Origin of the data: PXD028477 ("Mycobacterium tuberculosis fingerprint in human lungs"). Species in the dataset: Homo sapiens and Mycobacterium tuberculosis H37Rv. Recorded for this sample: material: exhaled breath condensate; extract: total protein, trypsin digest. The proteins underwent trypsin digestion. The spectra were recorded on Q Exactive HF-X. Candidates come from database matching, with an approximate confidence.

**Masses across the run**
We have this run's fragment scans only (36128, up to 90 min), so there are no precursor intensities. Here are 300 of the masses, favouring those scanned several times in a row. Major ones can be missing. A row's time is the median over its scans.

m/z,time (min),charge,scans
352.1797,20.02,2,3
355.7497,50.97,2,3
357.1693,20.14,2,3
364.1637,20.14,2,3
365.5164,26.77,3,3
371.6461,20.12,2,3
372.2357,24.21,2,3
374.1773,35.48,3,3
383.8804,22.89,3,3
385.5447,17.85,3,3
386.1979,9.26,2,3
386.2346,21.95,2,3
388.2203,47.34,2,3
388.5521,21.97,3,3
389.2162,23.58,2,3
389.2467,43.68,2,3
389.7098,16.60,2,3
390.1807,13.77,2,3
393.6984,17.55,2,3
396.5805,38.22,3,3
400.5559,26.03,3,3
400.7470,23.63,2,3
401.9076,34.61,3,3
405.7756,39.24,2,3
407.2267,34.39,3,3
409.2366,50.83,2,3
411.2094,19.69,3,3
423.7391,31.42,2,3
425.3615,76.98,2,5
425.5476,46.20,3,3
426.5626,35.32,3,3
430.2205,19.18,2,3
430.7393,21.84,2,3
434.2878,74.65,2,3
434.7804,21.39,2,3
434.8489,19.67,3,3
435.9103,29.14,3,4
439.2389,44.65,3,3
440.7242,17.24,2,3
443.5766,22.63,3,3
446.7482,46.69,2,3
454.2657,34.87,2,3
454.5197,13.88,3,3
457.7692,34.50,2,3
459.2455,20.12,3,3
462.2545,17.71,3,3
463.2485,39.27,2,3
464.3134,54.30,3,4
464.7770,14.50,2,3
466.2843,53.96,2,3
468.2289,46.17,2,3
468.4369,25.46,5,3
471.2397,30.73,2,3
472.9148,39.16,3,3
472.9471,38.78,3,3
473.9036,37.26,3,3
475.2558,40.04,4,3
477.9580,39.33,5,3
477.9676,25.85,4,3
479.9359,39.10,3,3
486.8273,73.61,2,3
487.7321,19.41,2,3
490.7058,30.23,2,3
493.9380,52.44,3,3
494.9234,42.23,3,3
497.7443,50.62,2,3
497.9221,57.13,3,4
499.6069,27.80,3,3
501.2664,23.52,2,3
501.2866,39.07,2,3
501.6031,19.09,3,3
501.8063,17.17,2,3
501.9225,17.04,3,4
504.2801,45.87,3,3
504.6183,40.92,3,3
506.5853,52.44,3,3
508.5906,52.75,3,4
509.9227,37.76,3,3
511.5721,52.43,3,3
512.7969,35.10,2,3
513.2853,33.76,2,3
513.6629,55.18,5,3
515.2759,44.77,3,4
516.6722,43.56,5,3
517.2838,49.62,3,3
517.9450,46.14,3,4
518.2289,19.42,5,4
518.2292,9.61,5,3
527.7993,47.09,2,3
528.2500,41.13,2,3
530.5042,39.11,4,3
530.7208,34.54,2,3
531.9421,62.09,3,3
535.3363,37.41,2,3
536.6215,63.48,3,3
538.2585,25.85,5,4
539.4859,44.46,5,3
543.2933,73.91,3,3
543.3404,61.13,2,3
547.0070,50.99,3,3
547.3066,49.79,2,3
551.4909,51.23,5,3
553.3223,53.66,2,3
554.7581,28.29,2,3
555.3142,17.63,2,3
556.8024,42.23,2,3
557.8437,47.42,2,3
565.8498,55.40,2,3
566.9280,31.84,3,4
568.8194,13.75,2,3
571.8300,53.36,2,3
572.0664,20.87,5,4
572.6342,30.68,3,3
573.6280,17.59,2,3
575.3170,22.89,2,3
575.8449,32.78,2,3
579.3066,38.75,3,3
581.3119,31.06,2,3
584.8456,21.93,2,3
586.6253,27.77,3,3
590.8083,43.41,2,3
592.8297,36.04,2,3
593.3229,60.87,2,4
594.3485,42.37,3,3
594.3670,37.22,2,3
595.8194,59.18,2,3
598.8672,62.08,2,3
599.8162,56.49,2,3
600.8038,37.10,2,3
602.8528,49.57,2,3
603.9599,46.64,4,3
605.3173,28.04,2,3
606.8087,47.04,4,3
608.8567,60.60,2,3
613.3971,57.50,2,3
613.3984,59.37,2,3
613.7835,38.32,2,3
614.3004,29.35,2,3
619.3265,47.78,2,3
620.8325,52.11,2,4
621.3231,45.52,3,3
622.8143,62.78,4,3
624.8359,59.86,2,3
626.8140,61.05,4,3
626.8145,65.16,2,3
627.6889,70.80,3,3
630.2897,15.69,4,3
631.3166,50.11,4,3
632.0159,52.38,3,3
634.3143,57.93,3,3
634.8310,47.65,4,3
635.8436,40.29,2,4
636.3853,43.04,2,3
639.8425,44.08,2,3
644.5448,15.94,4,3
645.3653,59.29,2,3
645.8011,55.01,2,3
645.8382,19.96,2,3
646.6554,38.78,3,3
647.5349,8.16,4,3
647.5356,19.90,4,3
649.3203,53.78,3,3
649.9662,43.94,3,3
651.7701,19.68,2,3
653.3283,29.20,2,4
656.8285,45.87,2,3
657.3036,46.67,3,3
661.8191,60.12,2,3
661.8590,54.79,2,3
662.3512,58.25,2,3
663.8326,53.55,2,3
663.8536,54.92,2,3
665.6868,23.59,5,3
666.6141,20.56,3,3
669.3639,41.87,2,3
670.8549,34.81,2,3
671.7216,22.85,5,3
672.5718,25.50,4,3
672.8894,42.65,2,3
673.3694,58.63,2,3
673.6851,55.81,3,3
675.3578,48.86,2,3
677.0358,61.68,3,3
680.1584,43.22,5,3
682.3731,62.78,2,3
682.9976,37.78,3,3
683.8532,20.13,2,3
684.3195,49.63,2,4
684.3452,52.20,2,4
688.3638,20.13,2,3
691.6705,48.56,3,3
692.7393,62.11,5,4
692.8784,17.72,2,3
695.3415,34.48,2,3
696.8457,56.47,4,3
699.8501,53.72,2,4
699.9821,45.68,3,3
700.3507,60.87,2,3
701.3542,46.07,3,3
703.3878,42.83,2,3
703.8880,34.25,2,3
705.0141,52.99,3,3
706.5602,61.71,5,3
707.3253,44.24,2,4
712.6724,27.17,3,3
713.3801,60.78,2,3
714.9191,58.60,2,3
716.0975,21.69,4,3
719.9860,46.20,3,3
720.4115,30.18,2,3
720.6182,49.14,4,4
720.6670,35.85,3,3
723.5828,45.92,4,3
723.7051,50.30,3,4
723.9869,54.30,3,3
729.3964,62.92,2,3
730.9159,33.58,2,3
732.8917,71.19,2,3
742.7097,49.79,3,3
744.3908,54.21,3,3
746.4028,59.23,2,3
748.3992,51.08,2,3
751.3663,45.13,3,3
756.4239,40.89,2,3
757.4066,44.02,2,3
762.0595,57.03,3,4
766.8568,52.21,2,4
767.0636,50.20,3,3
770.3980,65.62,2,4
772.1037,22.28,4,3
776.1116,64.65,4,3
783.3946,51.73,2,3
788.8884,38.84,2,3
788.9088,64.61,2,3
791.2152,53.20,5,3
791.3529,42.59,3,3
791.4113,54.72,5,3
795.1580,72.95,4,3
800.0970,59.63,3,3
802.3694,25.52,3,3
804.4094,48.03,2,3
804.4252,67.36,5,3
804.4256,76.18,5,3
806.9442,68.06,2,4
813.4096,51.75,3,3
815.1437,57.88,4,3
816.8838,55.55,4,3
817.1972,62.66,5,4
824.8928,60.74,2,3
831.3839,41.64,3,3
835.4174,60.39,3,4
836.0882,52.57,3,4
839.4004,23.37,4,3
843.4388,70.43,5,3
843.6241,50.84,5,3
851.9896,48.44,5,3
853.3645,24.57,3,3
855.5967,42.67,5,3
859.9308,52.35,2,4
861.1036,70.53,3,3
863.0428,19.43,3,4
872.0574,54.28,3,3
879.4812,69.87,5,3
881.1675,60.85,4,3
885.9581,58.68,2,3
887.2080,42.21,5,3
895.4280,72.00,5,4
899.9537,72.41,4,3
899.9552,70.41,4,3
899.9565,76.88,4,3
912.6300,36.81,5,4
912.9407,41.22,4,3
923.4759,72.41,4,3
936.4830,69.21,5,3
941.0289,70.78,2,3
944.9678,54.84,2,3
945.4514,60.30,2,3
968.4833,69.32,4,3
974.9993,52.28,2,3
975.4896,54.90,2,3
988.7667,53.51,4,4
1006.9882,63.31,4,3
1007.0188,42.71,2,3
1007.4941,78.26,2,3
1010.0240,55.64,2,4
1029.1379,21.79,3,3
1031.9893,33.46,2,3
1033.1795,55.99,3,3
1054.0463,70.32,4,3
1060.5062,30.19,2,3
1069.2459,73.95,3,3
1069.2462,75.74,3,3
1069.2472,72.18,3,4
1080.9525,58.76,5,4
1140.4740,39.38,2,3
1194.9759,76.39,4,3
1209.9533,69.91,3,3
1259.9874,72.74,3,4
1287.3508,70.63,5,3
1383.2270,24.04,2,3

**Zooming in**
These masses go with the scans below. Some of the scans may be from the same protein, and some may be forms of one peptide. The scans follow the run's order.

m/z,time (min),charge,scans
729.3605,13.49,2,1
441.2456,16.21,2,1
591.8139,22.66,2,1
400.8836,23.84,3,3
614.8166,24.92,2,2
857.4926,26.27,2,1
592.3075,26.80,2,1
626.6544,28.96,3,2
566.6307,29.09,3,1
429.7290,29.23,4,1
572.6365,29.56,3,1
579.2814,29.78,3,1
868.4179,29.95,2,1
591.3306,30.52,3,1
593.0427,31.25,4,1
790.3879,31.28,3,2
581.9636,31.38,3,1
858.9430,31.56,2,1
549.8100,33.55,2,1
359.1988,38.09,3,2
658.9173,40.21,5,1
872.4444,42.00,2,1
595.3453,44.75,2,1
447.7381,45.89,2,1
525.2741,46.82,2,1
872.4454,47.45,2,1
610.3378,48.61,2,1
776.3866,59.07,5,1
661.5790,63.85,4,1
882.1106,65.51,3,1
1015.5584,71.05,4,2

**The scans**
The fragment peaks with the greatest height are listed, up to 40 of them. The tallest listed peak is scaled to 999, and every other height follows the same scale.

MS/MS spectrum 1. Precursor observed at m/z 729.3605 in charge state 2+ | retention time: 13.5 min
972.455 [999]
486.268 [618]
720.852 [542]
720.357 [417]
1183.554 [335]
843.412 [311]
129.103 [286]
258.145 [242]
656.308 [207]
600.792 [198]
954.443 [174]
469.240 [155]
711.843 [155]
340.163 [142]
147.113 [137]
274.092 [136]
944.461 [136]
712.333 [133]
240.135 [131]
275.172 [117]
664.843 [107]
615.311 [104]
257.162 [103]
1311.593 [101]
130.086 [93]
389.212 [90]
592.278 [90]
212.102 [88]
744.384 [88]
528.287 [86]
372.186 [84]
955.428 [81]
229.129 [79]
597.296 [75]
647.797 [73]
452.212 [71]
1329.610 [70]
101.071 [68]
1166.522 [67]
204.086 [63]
Top hit: EKNRWEEPNQK
Estimated confidence: confident
Ions assigned: 101.071 is imm. Q, 129.103 is y1-H2O, 130.086 is y1-NH3, 147.113 is y1, 212.102 is int. PN, 240.135 is b2-H2O, 257.162 is y2-H2O, 258.145 is b2, 275.172 is y2, 340.163 is int. PNQ, 372.186 is b3, 389.212 is y3, 469.240 is y4-NH3, 486.268 is y4, 528.287 is b4, 592.278 is b9^2, 597.296 is y5-H2O, 600.792 is y9^2, 615.311 is y5, 647.797 is b10-NH3^2, 656.308 is b10^2, 664.843 is y10^2, 720.357 is prec-H2O^2, 720.852 is prec-NH3^2, 843.412 is b6, 944.461 is a7, 954.443 is b7-H2O, 955.428 is b7-NH3, 972.455 is b7, 1166.522 is b9-NH3, 1183.554 is b9

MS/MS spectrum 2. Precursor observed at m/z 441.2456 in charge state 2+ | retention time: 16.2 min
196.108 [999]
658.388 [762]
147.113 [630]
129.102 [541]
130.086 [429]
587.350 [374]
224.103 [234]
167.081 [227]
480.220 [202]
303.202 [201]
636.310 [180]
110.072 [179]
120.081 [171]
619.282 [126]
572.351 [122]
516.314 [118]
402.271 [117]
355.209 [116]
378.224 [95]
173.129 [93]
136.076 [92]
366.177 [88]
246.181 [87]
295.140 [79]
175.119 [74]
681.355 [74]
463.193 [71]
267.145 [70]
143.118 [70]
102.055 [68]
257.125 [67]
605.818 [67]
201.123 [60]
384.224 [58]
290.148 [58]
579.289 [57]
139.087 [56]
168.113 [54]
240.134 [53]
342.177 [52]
Top hit: GS(-18.01)PAANVGVK
Estimated confidence: fairly confident
Ions assigned: 129.102 is y1-H2O, 130.086 is y1-NH3, 139.087 is int. S(-18.01)P-CO, 147.113 is y1, 167.081 is int. S(-18.01)P, 196.108 is a3, 224.103 is b3, 240.134 is int. PAA, 246.181 is y2, 257.125 is int. AAN, 267.145 is a4, 295.140 is b4, 303.202 is y3, 342.177 is int. ANVG, 366.177 is b5, 378.224 is y8^2, 402.271 is y4, 463.193 is b6-NH3, 480.220 is b6, 516.314 is y5, 579.289 is b7, 587.350 is y6, 619.282 is b8-NH3, 636.310 is b8, 658.388 is y7

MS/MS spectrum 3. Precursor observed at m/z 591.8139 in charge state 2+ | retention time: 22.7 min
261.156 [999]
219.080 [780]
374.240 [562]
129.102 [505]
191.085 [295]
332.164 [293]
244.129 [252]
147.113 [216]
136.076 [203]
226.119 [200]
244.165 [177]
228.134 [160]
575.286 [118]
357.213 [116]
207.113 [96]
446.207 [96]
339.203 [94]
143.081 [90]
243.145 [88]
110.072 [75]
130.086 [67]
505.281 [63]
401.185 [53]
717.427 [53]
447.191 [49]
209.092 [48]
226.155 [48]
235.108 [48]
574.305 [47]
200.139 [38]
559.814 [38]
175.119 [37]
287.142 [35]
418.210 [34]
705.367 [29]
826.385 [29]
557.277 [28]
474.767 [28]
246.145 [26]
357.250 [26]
Top hit: YAS(-18.01)SANLHLPK
Estimated confidence: doubtful
Lower-ranked matches: YASS(-18.01)ANLHLPK - doubtful
The site of the modification is ambiguous.
Ions assigned for the first candidate: 110.072 is imm. H, 129.102 is y1-H2O, 130.086 is y1-NH3, 136.076 is imm. Y, 147.113 is y1, 207.113 is a2, 226.155 is y2-H2O, 235.108 is b2, 244.165 is y2, 357.250 is y3, 474.767 is y9^2, 826.385 is b8

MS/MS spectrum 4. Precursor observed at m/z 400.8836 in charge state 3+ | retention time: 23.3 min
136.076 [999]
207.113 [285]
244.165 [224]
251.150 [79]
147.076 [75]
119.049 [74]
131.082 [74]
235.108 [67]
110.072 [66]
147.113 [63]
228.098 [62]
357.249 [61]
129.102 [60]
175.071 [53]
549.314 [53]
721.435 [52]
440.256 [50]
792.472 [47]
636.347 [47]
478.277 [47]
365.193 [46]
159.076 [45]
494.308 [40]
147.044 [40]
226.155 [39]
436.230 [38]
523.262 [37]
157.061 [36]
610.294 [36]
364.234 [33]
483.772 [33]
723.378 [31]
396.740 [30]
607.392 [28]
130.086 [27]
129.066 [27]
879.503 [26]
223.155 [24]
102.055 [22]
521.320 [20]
Top hit: YASSANLHLPK
Estimated confidence: confident
Ions assigned: 110.072 is imm. H, 129.102 is y1-H2O, 130.086 is y1-NH3, 131.082 is int. AS-CO, 136.076 is imm. Y, 147.076 is int. SS-CO, 147.113 is y1, 157.061 is int. SS-H2O, 159.076 is int. AS, 175.071 is int. SS, 207.113 is a2, 223.155 is int. LH-CO, 226.155 is y2-H2O, 235.108 is b2, 244.165 is y2, 251.150 is int. LH, 357.249 is y3, 364.234 is int. LHL, 365.193 is int. NLH, 396.740 is y7^2, 436.230 is int. ANLH, 440.256 is y8^2, 478.277 is int. NLHL, 483.772 is y9^2, 494.308 is y4, 607.392 is y5, 721.435 is y6, 792.472 is y7, 879.503 is y8

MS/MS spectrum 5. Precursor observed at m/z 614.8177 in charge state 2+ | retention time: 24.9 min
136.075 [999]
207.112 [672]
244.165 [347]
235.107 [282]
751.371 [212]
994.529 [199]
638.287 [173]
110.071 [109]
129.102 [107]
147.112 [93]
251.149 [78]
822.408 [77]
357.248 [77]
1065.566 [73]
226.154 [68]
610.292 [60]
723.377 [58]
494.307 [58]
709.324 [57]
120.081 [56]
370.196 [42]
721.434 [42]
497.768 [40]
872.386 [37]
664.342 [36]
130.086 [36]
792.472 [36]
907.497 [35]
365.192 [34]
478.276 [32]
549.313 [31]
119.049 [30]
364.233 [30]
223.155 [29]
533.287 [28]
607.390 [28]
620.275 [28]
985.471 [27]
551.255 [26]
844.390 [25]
Compared with scan 4, this peptide measures about 27.99 Da heavier. The peaks in common include that scan's b2, y1, y2, y3, y4, y5, y6 and y7. Shifted by that mass, divided by the ion's charge: that scan's y8 to 907.497, y9^2 to 497.768.
Top hit: YASS(+27.99)ANLHLPK
Estimated confidence: fairly confident
Ions assigned: 110.071 is imm. H, 129.102 is y1-H2O, 130.086 is y1-NH3, 136.075 is imm. Y, 147.112 is y1, 207.112 is a2, 223.155 is int. LH-CO, 226.154 is y2-H2O, 235.107 is b2, 244.165 is y2, 251.149 is int. LH, 357.248 is y3, 364.233 is int. LHL, 365.192 is int. NLH, 478.276 is int. NLHL, 494.307 is y4, 497.768 is y9^2, 533.287 is y10^2, 607.390 is y5, 721.434 is y6, 792.472 is y7, 844.390 is a8, 872.386 is b8, 907.497 is y8, 985.471 is b9, 994.529 is y9, 1065.566 is y10

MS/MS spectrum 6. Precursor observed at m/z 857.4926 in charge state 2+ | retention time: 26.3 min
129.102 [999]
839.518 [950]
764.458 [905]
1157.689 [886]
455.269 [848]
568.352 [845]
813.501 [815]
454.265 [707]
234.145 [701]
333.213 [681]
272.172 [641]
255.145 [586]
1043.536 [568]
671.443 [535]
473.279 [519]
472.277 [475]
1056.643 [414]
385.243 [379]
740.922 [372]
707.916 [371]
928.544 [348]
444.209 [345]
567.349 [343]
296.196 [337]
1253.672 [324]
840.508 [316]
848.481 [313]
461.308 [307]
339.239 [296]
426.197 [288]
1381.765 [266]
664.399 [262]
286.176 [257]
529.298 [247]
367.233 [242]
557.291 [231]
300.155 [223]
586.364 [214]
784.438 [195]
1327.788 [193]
Top hit: ADLSGITKEQPLKVSK
Estimated confidence: confident
Ions assigned: 129.102 is y1-H2O, 234.145 is y2, 300.155 is b3, 333.213 is y3, 339.239 is int. PLK, 426.197 is b5-H2O, 444.209 is b5, 461.308 is y4, 472.277 is int. ITKE, 529.298 is a6, 557.291 is b6, 664.399 is y12^2, 671.443 is y6, 707.916 is y13^2, 740.922 is b14^2, 764.458 is y14^2, 784.438 is b15^2, 848.481 is prec-H2O^2, 928.544 is y8, 1043.536 is b10, 1056.643 is y9, 1157.689 is y10, 1253.672 is b12, 1327.788 is y12, 1381.765 is b13

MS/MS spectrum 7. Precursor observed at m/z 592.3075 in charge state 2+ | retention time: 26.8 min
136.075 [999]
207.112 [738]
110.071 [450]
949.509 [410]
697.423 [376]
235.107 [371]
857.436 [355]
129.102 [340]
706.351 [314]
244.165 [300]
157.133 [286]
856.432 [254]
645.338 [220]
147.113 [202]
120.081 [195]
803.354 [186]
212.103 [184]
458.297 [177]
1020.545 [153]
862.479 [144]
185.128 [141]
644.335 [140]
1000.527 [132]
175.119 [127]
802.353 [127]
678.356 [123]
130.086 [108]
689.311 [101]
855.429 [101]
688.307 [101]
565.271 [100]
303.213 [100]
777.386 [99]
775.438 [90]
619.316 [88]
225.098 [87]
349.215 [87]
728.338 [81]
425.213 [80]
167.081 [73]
Against scan 4, this peptide measures about 17.03 Da lighter. Shared peaks include that scan's b2, y1 and y2. Moved by the same mass: that scan's y7 to 775.438, y8 to 862.479.
Top hit: YASSAN(-17.03)LHLPK
Estimated confidence: leaning
Ions assigned: 110.071 is imm. H, 129.102 is y1-H2O, 130.086 is y1-NH3, 136.075 is imm. Y, 147.113 is y1, 207.112 is a2, 235.107 is b2, 244.165 is y2, 775.438 is y7, 862.479 is y8, 949.509 is y9, 1020.545 is y10

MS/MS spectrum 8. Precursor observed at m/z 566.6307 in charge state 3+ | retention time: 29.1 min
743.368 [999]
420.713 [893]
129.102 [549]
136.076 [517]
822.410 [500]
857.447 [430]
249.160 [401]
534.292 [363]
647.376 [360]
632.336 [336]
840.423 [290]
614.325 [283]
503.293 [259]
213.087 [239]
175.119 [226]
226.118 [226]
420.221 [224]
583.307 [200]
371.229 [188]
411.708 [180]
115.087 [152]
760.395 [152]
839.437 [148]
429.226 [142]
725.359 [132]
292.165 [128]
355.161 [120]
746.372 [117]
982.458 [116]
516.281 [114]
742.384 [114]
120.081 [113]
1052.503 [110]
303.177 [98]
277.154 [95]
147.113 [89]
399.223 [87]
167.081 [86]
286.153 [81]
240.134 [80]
Top hit: unassigned

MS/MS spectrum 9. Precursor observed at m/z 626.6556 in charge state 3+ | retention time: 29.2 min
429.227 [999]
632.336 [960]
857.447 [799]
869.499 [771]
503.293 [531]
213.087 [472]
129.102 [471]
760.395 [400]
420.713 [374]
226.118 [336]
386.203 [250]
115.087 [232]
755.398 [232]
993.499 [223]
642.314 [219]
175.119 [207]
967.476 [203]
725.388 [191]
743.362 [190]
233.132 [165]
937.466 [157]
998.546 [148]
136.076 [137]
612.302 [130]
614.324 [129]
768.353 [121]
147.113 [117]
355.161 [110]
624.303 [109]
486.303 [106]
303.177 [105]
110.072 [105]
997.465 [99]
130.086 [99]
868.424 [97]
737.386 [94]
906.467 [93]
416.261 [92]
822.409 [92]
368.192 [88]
Top hit: LYK(+162.05)ELPDPQESIQR
Estimated confidence: fairly confident
Ions assigned: 136.076 is imm. Y, 175.119 is y1, 213.087 is int. PD, 226.118 is int. PQ, 303.177 is y2, 355.161 is int. PQE, 416.261 is y3, 420.713 is y7-NH3^2, 429.227 is y7^2, 503.293 is y4, 614.324 is y5-H2O, 632.336 is y5, 743.362 is y6-NH3, 760.395 is y6, 857.447 is y7

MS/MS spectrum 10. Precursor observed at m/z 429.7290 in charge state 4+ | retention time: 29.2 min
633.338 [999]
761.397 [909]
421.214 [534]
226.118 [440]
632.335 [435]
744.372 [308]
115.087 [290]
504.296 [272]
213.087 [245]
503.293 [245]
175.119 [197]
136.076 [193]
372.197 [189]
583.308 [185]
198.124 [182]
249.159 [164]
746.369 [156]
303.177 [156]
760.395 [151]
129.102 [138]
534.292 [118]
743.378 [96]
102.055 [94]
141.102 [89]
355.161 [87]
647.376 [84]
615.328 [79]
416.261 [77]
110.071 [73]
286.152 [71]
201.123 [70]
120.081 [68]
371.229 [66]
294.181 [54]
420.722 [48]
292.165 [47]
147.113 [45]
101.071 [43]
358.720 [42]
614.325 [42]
Compared with scan 9, the neutral mass is about 162.06 Da lighter. Recurring here: scan 9's y1, y2, y3, y4, y5 and y6.
Top hit: LYKELPDPQESIQR
Estimated confidence: confident
Ions assigned: 101.071 is imm. Q, 102.055 is imm. E, 136.076 is imm. Y, 175.119 is y1, 249.159 is a2, 286.152 is y2-NH3, 303.177 is y2, 355.161 is int. PQE, 371.229 is int. KEL, 416.261 is y3, 503.293 is y4, 534.292 is b4, 614.325 is y5-H2O, 632.335 is y5, 647.376 is b5, 760.395 is y6

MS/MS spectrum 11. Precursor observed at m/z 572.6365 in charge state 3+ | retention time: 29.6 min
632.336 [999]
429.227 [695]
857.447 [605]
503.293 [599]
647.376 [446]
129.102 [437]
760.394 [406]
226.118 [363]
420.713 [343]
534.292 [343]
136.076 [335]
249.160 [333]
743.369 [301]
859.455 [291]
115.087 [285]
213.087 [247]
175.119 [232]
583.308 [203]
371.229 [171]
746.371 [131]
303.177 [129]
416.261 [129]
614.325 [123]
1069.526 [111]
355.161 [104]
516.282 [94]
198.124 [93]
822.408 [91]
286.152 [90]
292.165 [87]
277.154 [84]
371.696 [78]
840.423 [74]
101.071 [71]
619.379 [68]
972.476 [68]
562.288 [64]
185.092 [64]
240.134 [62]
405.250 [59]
Same neutral mass as scan 10, at another charge and at about the same time. Recurring here: scan 10's b4, b5, y1, y2, y3, y4, y5 and y6.
Top hit: LYKELPDPQESIQR
Estimated confidence: confident
Ions assigned: 101.071 is imm. Q, 136.076 is imm. Y, 175.119 is y1, 185.092 is int. PD-CO, 198.124 is int. PQ-CO, 213.087 is int. PD, 226.118 is int. PQ, 249.160 is a2, 277.154 is b2, 286.152 is y2-NH3, 292.165 is int. YK, 303.177 is y2, 355.161 is int. PQE, 371.229 is int. KEL, 371.696 is y6-H2O^2, 405.250 is b3, 416.261 is y3, 420.713 is y7-NH3^2, 429.227 is y7^2, 503.293 is y4, 516.282 is b4-H2O, 534.292 is b4, 614.325 is y5-H2O, 619.379 is a5, 632.336 is y5, 647.376 is b5, 743.369 is y6-NH3, 760.394 is y6, 840.423 is y7-NH3, 857.447 is y7, 859.455 is b7, 972.476 is y8, 1069.526 is y9

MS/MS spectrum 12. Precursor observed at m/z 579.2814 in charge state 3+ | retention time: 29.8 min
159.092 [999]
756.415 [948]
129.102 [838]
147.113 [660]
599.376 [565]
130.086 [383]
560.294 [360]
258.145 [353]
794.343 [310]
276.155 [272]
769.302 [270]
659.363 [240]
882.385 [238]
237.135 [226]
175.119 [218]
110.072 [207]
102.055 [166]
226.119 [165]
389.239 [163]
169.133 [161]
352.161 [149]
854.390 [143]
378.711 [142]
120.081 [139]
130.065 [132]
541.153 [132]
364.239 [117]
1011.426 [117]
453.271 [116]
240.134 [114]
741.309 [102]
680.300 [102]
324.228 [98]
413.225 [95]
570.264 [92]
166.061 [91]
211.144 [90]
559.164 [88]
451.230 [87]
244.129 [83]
Top hit: VHDVNDNWPVFTHR
Estimated confidence: confident
Ions assigned: 110.072 is imm. H, 120.081 is imm. F, 159.092 is imm. W, 175.119 is y1, 226.119 is b4^2, 237.135 is b2, 352.161 is b3, 378.711 is y6^2, 413.225 is y3, 451.230 is b4, 560.294 is y4, 659.363 is y5, 680.300 is b6, 756.415 is y6, 794.343 is b7

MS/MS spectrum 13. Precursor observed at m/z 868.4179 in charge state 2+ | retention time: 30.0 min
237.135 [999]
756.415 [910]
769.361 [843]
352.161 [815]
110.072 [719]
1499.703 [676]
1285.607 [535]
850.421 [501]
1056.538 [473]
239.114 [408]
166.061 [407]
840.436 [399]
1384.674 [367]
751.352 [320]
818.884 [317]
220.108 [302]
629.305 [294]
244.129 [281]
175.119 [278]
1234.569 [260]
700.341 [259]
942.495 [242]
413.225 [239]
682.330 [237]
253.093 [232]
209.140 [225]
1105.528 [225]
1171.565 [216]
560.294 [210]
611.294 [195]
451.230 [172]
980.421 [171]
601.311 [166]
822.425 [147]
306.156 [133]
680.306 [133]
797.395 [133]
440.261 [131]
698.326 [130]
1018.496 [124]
Same neutral mass as scan 12, at another charge and at about the same time. Shared peaks include scan 12's b2, b3, b4, b6, y1, y3, y4 and y6.
Top hit: VHDVNDNWPVFTHR
Estimated confidence: confident
Ions assigned: 110.072 is imm. H, 175.119 is y1, 209.140 is a2, 237.135 is b2, 239.114 is int. TH, 253.093 is int. HD, 352.161 is b3, 413.225 is y3, 451.230 is b4, 560.294 is y4, 680.306 is b6, 756.415 is y6, 818.884 is y13^2, 942.495 is y7, 980.421 is b8, 1056.538 is y8, 1171.565 is y9, 1285.607 is y10, 1384.674 is y11, 1499.703 is y12

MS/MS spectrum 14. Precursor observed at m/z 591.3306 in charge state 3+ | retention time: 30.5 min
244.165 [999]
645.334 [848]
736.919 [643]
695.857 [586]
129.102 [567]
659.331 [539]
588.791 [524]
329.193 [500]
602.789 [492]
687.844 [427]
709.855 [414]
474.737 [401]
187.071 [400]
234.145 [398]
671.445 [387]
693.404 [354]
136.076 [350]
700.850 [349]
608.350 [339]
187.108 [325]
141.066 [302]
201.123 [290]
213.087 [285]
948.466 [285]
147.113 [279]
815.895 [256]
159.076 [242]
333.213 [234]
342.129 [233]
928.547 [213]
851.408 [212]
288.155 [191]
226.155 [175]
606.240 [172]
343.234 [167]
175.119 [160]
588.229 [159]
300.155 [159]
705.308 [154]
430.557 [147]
Against scan 6, this peptide measures about 58.00 Da heavier. Recurring here: that scan's b3, y2, y3, y6 and y8. Moved by the same mass, divided by the ion's charge: that scan's y12^2 to 693.404, y13^2 to 736.919.
Top hit: ADLSGITK(+58.01)EQPLKVSK
Estimated confidence: leaning
Ions assigned: 129.102 is y1-H2O, 147.113 is y1, 159.076 is a2, 187.071 is b2, 234.145 is y2, 300.155 is b3, 333.213 is y3, 608.350 is y10^2, 671.445 is y6, 693.404 is y12^2, 736.919 is y13^2, 928.547 is y8

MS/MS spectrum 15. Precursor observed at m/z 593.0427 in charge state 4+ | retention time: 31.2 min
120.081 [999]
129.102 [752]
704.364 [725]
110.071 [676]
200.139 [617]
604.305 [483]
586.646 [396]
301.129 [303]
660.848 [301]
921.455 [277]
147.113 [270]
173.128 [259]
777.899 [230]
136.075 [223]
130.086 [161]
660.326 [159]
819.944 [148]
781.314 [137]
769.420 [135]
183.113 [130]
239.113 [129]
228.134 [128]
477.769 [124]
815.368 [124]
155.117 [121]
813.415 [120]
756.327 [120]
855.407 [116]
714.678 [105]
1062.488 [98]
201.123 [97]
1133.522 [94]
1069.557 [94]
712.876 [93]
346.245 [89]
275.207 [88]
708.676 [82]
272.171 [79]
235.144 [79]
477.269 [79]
Top hit: NLYHSEAFSINFRDAEEAKK
Estimated confidence: confident
Ions assigned: 110.071 is imm. H, 120.081 is imm. F, 129.102 is y1-H2O, 130.086 is y1-NH3, 136.075 is imm. Y, 147.113 is y1, 173.128 is int. SI-CO, 183.113 is int. SI-H2O, 200.139 is a2, 201.123 is int. SI, 228.134 is b2, 275.207 is y2, 301.129 is int. YH, 346.245 is y3, 604.305 is y10^2, 660.326 is y17^3, 660.848 is y11^2, 704.364 is y12^2, 714.678 is y18^3, 777.899 is y13^2, 813.415 is y14^2, 815.368 is b7, 921.455 is y16^2

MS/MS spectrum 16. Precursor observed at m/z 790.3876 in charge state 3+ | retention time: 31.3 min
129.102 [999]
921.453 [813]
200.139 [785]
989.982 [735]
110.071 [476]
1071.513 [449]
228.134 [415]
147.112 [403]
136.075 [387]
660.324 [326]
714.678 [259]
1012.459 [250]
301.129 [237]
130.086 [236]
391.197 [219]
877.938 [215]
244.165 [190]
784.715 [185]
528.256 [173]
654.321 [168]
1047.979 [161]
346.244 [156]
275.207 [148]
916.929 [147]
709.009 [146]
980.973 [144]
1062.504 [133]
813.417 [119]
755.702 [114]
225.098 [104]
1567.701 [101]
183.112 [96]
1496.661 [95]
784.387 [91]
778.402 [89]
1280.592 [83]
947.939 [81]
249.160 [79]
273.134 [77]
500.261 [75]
The same neutral mass as scan 15, in a different charge state and at about the same time. Recurring here: scan 15's b2, y1, y2, y3, y14^2, y16^2, y17^3 and y18^3.
Top hit: NLYHSEAFSINFRDAEEAKK
Estimated confidence: fairly confident
Ions assigned: 110.071 is imm. H, 129.102 is y1-H2O, 130.086 is y1-NH3, 136.075 is imm. Y, 147.112 is y1, 200.139 is a2, 225.098 is int. HS, 228.134 is b2, 273.134 is int. YH-CO, 275.207 is y2, 301.129 is int. YH, 346.244 is y3, 391.197 is b3, 500.261 is a4, 528.256 is b4, 660.324 is y17^3, 714.678 is y18^3, 784.387 is prec-H2O^3, 784.715 is prec-NH3^3, 813.417 is y14^2, 877.938 is y15^2, 921.453 is y16^2, 947.939 is b16^2, 980.973 is y17-H2O^2, 989.982 is y17^2, 1012.459 is b17^2, 1047.979 is b18^2, 1062.504 is y18-H2O^2, 1071.513 is y18^2

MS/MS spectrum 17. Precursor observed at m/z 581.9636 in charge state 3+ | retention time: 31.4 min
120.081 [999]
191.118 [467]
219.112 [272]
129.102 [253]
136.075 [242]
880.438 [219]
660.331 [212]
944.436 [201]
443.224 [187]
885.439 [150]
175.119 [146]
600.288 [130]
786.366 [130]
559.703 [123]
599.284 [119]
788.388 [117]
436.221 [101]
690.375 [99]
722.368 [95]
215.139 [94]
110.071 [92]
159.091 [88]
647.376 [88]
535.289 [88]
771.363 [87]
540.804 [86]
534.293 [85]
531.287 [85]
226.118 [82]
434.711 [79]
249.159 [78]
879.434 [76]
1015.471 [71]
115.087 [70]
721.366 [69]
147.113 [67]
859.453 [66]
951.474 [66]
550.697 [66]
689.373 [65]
Compared with scan 11, this peptide measures about 27.98 Da heavier. Recurring here: scan 11's b4, b5, b7 and y1. Shifted by that mass, divided by the ion's charge: scan 11's y4 to 531.287, y5 to 660.331, y6 to 788.388, y7 to 885.439, y7^2 to 443.224.
Top hit: LYKELPDPQES(+27.99)IQR
Estimated confidence: fairly confident
Ions assigned: 136.075 is imm. Y, 175.119 is y1, 249.159 is a2, 434.711 is y7-NH3^2, 443.224 is y7^2, 531.287 is y4, 534.293 is b4, 647.376 is b5, 660.331 is y5, 721.366 is b12^2, 771.363 is y6-NH3, 788.388 is y6, 859.453 is b7, 885.439 is y7

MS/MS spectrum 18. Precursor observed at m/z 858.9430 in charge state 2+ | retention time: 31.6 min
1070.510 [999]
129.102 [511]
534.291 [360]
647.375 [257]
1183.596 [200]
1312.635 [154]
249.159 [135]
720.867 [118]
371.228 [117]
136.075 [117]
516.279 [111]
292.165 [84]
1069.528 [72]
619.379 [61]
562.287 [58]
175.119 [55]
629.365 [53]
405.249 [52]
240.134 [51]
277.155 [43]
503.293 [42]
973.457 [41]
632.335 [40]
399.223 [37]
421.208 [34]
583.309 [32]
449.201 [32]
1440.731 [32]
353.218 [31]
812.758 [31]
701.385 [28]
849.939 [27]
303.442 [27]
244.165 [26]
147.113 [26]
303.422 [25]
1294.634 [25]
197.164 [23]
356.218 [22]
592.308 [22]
Against scan 11, the neutral mass is about 0.98 Da heavier. Recurring here: that scan's b2, b3, b4, b5, y1, y4 and y5. Moved by the same mass: that scan's y8 to 973.457, y9 to 1070.510.
Top hit: LYKELPDPQ(+0.98)ESIQR
Estimated confidence: fairly confident
Ions assigned: 136.075 is imm. Y, 175.119 is y1, 249.159 is a2, 277.155 is b2, 292.165 is int. YK, 353.218 is int. KEL-H2O, 371.228 is int. KEL, 405.249 is b3, 421.208 is y7-NH3^2, 503.293 is y4, 516.279 is b4-H2O, 534.291 is b4, 619.379 is a5, 629.365 is b5-H2O, 632.335 is y5, 647.375 is b5, 720.867 is y12^2, 849.939 is prec-H2O^2, 973.457 is y8, 1070.510 is y9, 1183.596 is y10, 1294.634 is y11-H2O, 1312.635 is y11, 1440.731 is y12

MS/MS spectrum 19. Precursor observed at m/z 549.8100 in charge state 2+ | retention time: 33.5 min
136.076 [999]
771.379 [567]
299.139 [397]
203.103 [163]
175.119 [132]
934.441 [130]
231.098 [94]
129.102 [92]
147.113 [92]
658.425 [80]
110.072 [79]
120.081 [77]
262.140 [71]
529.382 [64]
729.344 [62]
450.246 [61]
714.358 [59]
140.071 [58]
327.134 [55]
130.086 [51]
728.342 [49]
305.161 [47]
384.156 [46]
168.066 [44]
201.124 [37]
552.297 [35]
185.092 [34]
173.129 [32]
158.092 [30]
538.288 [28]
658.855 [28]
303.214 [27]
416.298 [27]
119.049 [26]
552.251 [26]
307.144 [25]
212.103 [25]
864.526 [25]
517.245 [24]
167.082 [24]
Top hit: (-17.03)-QESLELIRK
Estimated confidence: fairly confident
Ions assigned: 129.102 is y1-H2O, 130.086 is y1-NH3, 147.113 is y1, 303.214 is y2, 416.298 is y3, 529.382 is y4, 658.425 is y5
Probable co-eluting peptide: YYGYTGAFR, charge 2, m/z 549.25; its peaks: 175.119 is y1, 327.134 is b2, 384.156 is b3, 450.246 is y4, 714.358 is y6, 771.379 is y7, 934.441 is y8

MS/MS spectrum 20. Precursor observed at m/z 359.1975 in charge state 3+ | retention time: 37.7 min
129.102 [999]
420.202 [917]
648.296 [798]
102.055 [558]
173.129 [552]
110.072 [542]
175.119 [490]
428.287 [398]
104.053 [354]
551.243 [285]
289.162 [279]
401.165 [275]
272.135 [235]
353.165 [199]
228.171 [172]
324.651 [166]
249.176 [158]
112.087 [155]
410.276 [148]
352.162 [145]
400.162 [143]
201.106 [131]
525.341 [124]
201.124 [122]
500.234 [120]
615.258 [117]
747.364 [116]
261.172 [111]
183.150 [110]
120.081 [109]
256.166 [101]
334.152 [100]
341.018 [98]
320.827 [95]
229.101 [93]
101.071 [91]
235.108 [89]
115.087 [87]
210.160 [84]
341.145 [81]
Top hit: TVKVPMMNR
Estimated confidence: confident
Ions assigned: 104.053 is imm. M, 112.087 is imm. R-NH3, 173.129 is a2, 175.119 is y1, 201.106 is int. PM-CO, 201.124 is b2, 228.171 is int. VK, 229.101 is int. PM, 272.135 is y2-NH3, 289.162 is y2, 324.651 is y5^2, 410.276 is b4-H2O, 420.202 is y3, 428.287 is b4, 525.341 is b5, 551.243 is y4, 648.296 is y5, 747.364 is y6

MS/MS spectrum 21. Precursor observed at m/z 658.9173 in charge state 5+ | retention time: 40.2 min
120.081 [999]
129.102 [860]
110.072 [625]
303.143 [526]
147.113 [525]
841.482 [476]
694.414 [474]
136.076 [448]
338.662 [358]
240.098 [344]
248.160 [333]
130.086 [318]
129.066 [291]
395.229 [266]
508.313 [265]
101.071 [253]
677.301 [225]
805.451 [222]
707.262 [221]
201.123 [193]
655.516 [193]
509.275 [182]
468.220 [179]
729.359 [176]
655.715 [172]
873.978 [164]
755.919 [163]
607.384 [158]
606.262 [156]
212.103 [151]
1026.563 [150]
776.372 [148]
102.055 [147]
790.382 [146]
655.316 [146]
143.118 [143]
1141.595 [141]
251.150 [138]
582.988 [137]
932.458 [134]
Top hit: QQTQHAVEGDC(+119.00)DIHVLKQDGQFSVLFTK
Estimated confidence: doubtful
Ions assigned: 101.071 is a1, 102.055 is imm. E, 110.072 is imm. H, 120.081 is imm. F, 129.102 is y1-H2O, 130.086 is y1-NH3, 147.113 is y1, 240.098 is b2-NH3, 248.160 is y2, 251.150 is int. IH, 303.143 is b5-H2O^2, 338.662 is b6-H2O^2, 395.229 is y3, 468.220 is b4-H2O, 508.313 is y4, 582.988 is y15^3, 606.262 is b5-NH3, 607.384 is y5, 655.316 is prec-H2O^5, 655.516 is prec-NH3^5, 655.715 is prec-NH3^5 M+1, 677.301 is b6-NH3, 694.414 is y6, 707.262 is b12-H2O^2, 755.919 is y13^2, 776.372 is b7-NH3, 790.382 is y20^3, 805.451 is y14^2, 841.482 is y7, 873.978 is y15^2, 1026.563 is y9, 1141.595 is y10

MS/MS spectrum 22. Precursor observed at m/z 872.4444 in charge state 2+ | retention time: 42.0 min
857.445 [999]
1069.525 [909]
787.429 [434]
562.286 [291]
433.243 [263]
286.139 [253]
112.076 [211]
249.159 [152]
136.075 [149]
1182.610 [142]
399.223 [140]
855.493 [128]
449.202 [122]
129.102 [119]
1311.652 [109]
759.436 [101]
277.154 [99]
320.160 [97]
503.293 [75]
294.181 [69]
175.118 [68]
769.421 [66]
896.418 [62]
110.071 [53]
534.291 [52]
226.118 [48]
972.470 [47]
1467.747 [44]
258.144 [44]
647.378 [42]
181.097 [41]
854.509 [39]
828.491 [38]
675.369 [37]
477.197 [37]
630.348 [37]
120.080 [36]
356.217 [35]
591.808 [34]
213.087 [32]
Compared with scan 11, the neutral mass is about 27.99 Da heavier. Shared peaks include that scan's b2, y1, y4, y7, y8 and y9. Shifted by that mass: scan 11's b3 to 433.243, b4 to 562.286, b5 to 675.369.
Top hit: LYK(+27.99)ELPDPQESIQR
Estimated confidence: fairly confident
Ions assigned: 136.075 is imm. Y, 175.118 is y1, 213.087 is int. PD, 226.118 is int. PQ, 249.159 is a2, 258.144 is int. K(+27.99)E-CO, 277.154 is b2, 286.139 is int. K(+27.99)E, 320.160 is int. YK(+27.99), 399.223 is int. K(+27.99)EL, 433.243 is b3, 449.202 is int. YK(+27.99)E, 503.293 is y4, 534.291 is a4, 562.286 is b4, 591.808 is y10^2, 647.378 is a5, 675.369 is b5, 857.445 is y7, 972.470 is y8, 1069.525 is y9, 1182.610 is y10, 1311.652 is y11, 1467.747 is y12

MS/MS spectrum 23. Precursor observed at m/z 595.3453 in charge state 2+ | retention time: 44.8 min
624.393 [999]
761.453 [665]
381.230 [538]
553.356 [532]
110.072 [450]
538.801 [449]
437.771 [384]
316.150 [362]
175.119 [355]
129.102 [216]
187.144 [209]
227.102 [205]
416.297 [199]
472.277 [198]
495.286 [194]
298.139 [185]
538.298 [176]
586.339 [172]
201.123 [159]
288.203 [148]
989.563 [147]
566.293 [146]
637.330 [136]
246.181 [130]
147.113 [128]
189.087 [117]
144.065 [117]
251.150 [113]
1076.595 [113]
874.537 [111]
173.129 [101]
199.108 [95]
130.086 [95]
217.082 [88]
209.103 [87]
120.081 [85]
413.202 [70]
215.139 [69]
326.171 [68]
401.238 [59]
Top hit: SLDIPTIKFR
Estimated confidence: tentative
Lower-ranked matches: SDLIPTIKFR - doubtful
Two adjacent residues could be the other way round.
Ions assigned for the first candidate: 120.081 is imm. F, 173.129 is a2, 175.119 is y1, 201.123 is b2, 298.139 is b3-H2O, 316.150 is b3, 381.230 is y6^2, 437.771 is y7^2, 495.286 is y8^2, 586.339 is prec-H2O^2, 761.453 is y6, 874.537 is y7, 989.563 is y8

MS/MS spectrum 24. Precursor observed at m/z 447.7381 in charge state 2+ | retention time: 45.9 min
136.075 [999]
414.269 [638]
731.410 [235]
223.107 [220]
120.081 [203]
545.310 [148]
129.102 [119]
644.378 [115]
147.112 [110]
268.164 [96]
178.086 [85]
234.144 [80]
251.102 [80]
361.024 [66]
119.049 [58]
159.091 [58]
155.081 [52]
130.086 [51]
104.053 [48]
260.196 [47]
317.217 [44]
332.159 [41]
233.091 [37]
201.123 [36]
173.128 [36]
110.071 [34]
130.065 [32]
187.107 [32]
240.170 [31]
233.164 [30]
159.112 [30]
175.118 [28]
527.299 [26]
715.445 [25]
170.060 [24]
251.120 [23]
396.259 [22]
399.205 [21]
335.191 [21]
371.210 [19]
Top hit: YSVMPGLK
Estimated confidence: fairly confident
Ions assigned: 104.053 is imm. M, 129.102 is y1-H2O, 130.086 is y1-NH3, 136.075 is imm. Y, 147.112 is y1, 155.081 is int. PG, 159.112 is int. SV-CO, 187.107 is int. SV, 223.107 is a2, 233.091 is b2-H2O, 251.102 is b2, 260.196 is y2, 268.164 is int. PGL, 317.217 is y3, 332.159 is b3-H2O, 396.259 is y4-H2O, 399.205 is int. MPGL, 414.269 is y4, 545.310 is y5, 644.378 is y6, 731.410 is y7

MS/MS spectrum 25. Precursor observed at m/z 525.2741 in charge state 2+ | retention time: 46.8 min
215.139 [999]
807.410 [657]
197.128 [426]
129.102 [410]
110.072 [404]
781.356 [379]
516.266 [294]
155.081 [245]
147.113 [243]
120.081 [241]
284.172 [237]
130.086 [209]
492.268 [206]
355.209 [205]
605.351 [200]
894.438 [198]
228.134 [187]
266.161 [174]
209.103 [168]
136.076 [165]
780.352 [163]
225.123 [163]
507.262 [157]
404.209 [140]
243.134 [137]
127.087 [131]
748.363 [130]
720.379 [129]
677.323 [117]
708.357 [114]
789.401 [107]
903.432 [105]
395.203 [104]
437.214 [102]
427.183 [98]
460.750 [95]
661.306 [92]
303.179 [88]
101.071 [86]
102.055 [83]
Top hit: ELSDLHAHK
Estimated confidence: confident
Ions assigned: 102.055 is a1, 110.072 is imm. H, 129.102 is y1-H2O, 130.086 is y1-NH3, 147.113 is y1, 209.103 is int. HA, 215.139 is a2, 225.123 is b2-H2O, 243.134 is b2, 266.161 is y2-H2O, 284.172 is y2, 303.179 is y5^2, 355.209 is y3, 395.203 is y7-H2O^2, 404.209 is y7^2, 427.183 is b4-H2O, 437.214 is int. DLHA, 460.750 is y8^2, 492.268 is y4, 516.266 is prec-H2O^2, 605.351 is y5, 677.323 is b6-H2O, 720.379 is y6, 748.363 is b7-H2O, 789.401 is y7-H2O, 807.410 is y7, 903.432 is b8

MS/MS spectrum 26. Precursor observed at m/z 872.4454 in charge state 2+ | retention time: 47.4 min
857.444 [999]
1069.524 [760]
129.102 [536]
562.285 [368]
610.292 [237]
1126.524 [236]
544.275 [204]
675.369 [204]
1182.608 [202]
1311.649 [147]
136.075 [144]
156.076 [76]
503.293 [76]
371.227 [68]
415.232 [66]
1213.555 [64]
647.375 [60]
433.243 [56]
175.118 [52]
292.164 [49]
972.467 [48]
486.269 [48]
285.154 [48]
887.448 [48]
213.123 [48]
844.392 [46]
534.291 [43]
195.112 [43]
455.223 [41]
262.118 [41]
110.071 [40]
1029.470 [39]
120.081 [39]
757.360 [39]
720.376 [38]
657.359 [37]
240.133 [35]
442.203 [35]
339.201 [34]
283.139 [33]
The same precursor as scan 22, but 5 min later. A modification may sit on another residue here, which would move the fragments between the two sites. The peaks in common include that scan's b5, y1, y4, y7, y8, y9, y10 and y11.
Top hit: (+27.99)-LYKELPDPQESIQR
Estimated confidence: fairly confident
Ions assigned: 136.075 is imm. Y, 175.118 is y1, 292.164 is int. YK, 371.227 is int. KEL, 415.232 is b3-H2O, 433.243 is b3, 486.269 is y4-NH3, 503.293 is y4, 534.291 is a4, 544.275 is b4-H2O, 562.285 is b4, 647.375 is a5, 657.359 is b5-H2O, 675.369 is b5, 720.376 is y12^2, 857.444 is y7, 887.448 is b7, 972.467 is y8, 1069.524 is y9, 1182.608 is y10, 1311.649 is y11

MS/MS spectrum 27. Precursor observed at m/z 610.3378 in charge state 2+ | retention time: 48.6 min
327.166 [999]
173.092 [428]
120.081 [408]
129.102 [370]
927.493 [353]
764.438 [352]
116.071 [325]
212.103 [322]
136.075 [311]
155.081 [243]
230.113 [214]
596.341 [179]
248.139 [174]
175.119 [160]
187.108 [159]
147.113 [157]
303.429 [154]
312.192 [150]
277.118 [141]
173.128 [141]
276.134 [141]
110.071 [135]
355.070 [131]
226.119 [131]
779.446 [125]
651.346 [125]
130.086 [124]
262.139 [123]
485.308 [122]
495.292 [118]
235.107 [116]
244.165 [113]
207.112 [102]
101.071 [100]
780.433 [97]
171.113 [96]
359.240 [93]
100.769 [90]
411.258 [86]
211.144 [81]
Top hit: TPIVGQPSIPGGP
Estimated confidence: confident
Ions assigned: 101.071 is imm. Q, 116.071 is y1, 155.081 is y2-H2O, 171.113 is a2, 173.092 is y2, 212.103 is y3-H2O, 230.113 is y3, 312.192 is b3, 327.166 is y4, 411.258 is b4, 495.292 is int. PIVGQ, 596.341 is b6, 780.433 is b8

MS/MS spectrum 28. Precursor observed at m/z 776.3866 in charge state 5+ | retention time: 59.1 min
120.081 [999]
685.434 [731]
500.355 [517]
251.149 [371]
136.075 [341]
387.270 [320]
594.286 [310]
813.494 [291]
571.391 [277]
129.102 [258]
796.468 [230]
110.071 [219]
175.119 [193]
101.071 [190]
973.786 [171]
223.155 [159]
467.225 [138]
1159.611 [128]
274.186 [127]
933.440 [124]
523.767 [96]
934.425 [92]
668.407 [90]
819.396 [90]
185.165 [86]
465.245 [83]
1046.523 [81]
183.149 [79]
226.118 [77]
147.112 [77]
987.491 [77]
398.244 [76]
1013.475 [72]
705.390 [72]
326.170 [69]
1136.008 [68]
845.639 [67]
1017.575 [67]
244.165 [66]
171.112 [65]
Top hit: HLVDEPQNLIKQNC(+119.00)DQFEKLGEYGFQNALIVR
Estimated confidence: leaning
Ions assigned: 101.071 is imm. Q, 110.071 is imm. H, 120.081 is imm. F, 136.075 is imm. Y, 171.112 is int. LG, 175.119 is y1, 223.155 is a2, 226.118 is int. PQ, 251.149 is b2, 274.186 is y2, 387.270 is y3, 465.245 is b4, 467.225 is b8^2, 500.355 is y4, 523.767 is b9^2, 571.391 is y5, 594.286 is b5, 668.407 is y6-NH3, 685.434 is y6, 796.468 is y7-NH3, 813.494 is y7, 819.396 is b7, 933.440 is b8, 1017.575 is y9, 1046.523 is b9, 1136.008 is b18^2, 1159.611 is b10

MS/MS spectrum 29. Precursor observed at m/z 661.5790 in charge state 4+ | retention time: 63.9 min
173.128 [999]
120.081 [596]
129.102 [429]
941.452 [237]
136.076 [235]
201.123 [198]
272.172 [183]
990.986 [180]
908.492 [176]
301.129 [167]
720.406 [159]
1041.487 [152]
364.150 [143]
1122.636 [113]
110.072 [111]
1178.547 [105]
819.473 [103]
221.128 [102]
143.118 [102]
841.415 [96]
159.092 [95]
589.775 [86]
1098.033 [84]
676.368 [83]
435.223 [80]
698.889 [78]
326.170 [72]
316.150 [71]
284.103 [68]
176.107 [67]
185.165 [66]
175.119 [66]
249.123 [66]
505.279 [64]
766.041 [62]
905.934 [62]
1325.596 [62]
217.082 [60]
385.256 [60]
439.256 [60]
Top hit: SLFTDVVAEKDLFHC(+119.00)VSFTLPR
Estimated confidence: fairly confident
Ions assigned: 110.072 is imm. H, 120.081 is imm. F, 173.128 is a2, 175.119 is y1, 201.123 is b2, 217.082 is int. TD, 221.128 is int. FT-CO, 249.123 is int. FT, 272.172 is y2, 316.150 is int. TDV, 364.150 is int. FTD, 385.256 is y3, 435.223 is int. VSFT, 589.775 is y9^2, 720.406 is y6, 766.041 is y19^3, 819.473 is y7, 841.415 is y13^2, 905.934 is y14^2, 941.452 is y15^2, 990.986 is y16^2, 1041.487 is y8, 1098.033 is y18^2, 1178.547 is y9

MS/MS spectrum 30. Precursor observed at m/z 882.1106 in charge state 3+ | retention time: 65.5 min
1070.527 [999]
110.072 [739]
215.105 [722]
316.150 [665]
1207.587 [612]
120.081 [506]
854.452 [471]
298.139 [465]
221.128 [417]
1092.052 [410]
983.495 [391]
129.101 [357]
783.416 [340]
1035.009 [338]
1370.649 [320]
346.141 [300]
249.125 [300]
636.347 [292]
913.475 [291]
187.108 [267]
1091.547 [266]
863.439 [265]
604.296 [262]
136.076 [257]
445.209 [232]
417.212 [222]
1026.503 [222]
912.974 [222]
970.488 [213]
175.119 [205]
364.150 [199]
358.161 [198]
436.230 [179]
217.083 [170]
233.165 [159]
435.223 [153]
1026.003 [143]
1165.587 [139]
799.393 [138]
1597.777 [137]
Top hit: VDTFLEDVKNLYHSEAFSINFR
Estimated confidence: confident
Ions assigned: 110.072 is imm. H, 120.081 is imm. F, 136.076 is imm. Y, 175.119 is y1, 187.108 is a2, 215.105 is b2, 217.083 is int. DT, 221.128 is int. TF-CO, 249.125 is int. TF, 298.139 is b3-H2O, 316.150 is b3, 346.141 is int. DTF-H2O, 358.161 is int. LED, 364.150 is int. DTF, 436.230 is y3, 445.209 is b4-H2O, 604.296 is y10^2, 636.347 is y5, 783.416 is y6, 799.393 is y13^2, 854.452 is y7, 863.439 is y14^2, 912.974 is y15^2, 913.475 is y15^2 M+1, 970.488 is y16^2, 983.495 is y8, 1026.003 is y17-H2O^2, 1026.503 is y17-NH3^2, 1035.009 is y17^2, 1070.527 is y9, 1091.547 is y18^2, 1092.052 is y18^2 M+1, 1207.587 is y10, 1370.649 is y11, 1597.777 is y13

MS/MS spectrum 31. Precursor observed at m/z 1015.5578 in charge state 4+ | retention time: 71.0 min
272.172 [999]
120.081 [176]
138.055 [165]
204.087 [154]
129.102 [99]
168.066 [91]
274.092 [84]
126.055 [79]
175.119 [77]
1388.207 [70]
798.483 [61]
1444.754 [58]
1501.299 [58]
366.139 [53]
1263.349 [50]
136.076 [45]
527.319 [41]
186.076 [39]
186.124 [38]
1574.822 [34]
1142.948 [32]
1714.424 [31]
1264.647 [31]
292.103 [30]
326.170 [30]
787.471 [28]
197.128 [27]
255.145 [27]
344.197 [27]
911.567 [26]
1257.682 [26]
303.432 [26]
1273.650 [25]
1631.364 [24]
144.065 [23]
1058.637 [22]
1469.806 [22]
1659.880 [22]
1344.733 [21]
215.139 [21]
Top hit: LTFPLDYHLNQPFIFVLRDTDTGALLFIGKILDPR
Estimated confidence: fairly confident
Ions assigned: 120.081 is imm. F, 136.076 is imm. Y, 175.119 is y1, 186.124 is int. GK, 197.128 is b2-H2O, 215.139 is b2, 255.145 is y2-NH3, 272.172 is y2, 326.170 is int. PLD, 344.197 is b3-H2O, 798.483 is y7, 911.567 is y8, 1058.637 is y9, 1263.349 is b33^3, 1264.647 is b21-H2O^2, 1273.650 is b21^2, 1388.207 is b24^2, 1444.754 is b25^2, 1501.299 is b26^2, 1574.822 is b27^2, 1631.364 is b28^2, 1659.880 is b29^2

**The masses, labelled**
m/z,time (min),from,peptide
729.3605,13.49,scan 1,EKNRWEEPNQK
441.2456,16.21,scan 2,GS(-18.01)PAANVGVK
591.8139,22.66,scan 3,YAS(-18.01)SANLHLPK (only a guess)
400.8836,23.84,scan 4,YASSANLHLPK
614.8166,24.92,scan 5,YASS(+27.99)ANLHLPK
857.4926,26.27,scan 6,ADLSGITKEQPLKVSK
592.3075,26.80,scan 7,YASSAN(-17.03)LHLPK (uncertain)
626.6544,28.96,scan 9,LYK(+162.05)ELPDPQESIQR
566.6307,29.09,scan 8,unknown
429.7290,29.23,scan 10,LYKELPDPQESIQR
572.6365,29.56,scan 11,LYKELPDPQESIQR
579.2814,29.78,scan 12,VHDVNDNWPVFTHR
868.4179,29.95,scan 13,VHDVNDNWPVFTHR
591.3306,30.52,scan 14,ADLSGITK(+58.01)EQPLKVSK (uncertain)
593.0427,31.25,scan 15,NLYHSEAFSINFRDAEEAKK
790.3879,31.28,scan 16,NLYHSEAFSINFRDAEEAKK
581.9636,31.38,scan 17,LYKELPDPQES(+27.99)IQR
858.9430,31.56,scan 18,LYKELPDPQ(+0.98)ESIQR
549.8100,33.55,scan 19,(-17.03)-QESLELIRK
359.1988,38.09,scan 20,TVKVPMMNR
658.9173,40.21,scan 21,QQTQHAVEGDC(+119.00)DIHVLKQDGQFSVLFTK (only a guess)
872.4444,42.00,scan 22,LYK(+27.99)ELPDPQESIQR
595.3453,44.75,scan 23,SLDIPTIKFR (only a guess)
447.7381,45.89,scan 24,YSVMPGLK
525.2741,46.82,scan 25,ELSDLHAHK
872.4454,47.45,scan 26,(+27.99)-LYKELPDPQESIQR
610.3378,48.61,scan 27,TPIVGQPSIPGGP
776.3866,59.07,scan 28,HLVDEPQNLIKQNC(+119.00)DQFEKLGEYGFQNALIVR (uncertain)
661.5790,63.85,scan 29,SLFTDVVAEKDLFHC(+119.00)VSFTLPR
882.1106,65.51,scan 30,VDTFLEDVKNLYHSEAFSINFR
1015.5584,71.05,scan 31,LTFPLDYHLNQPFIFVLRDTDTGALLFIGKILDPR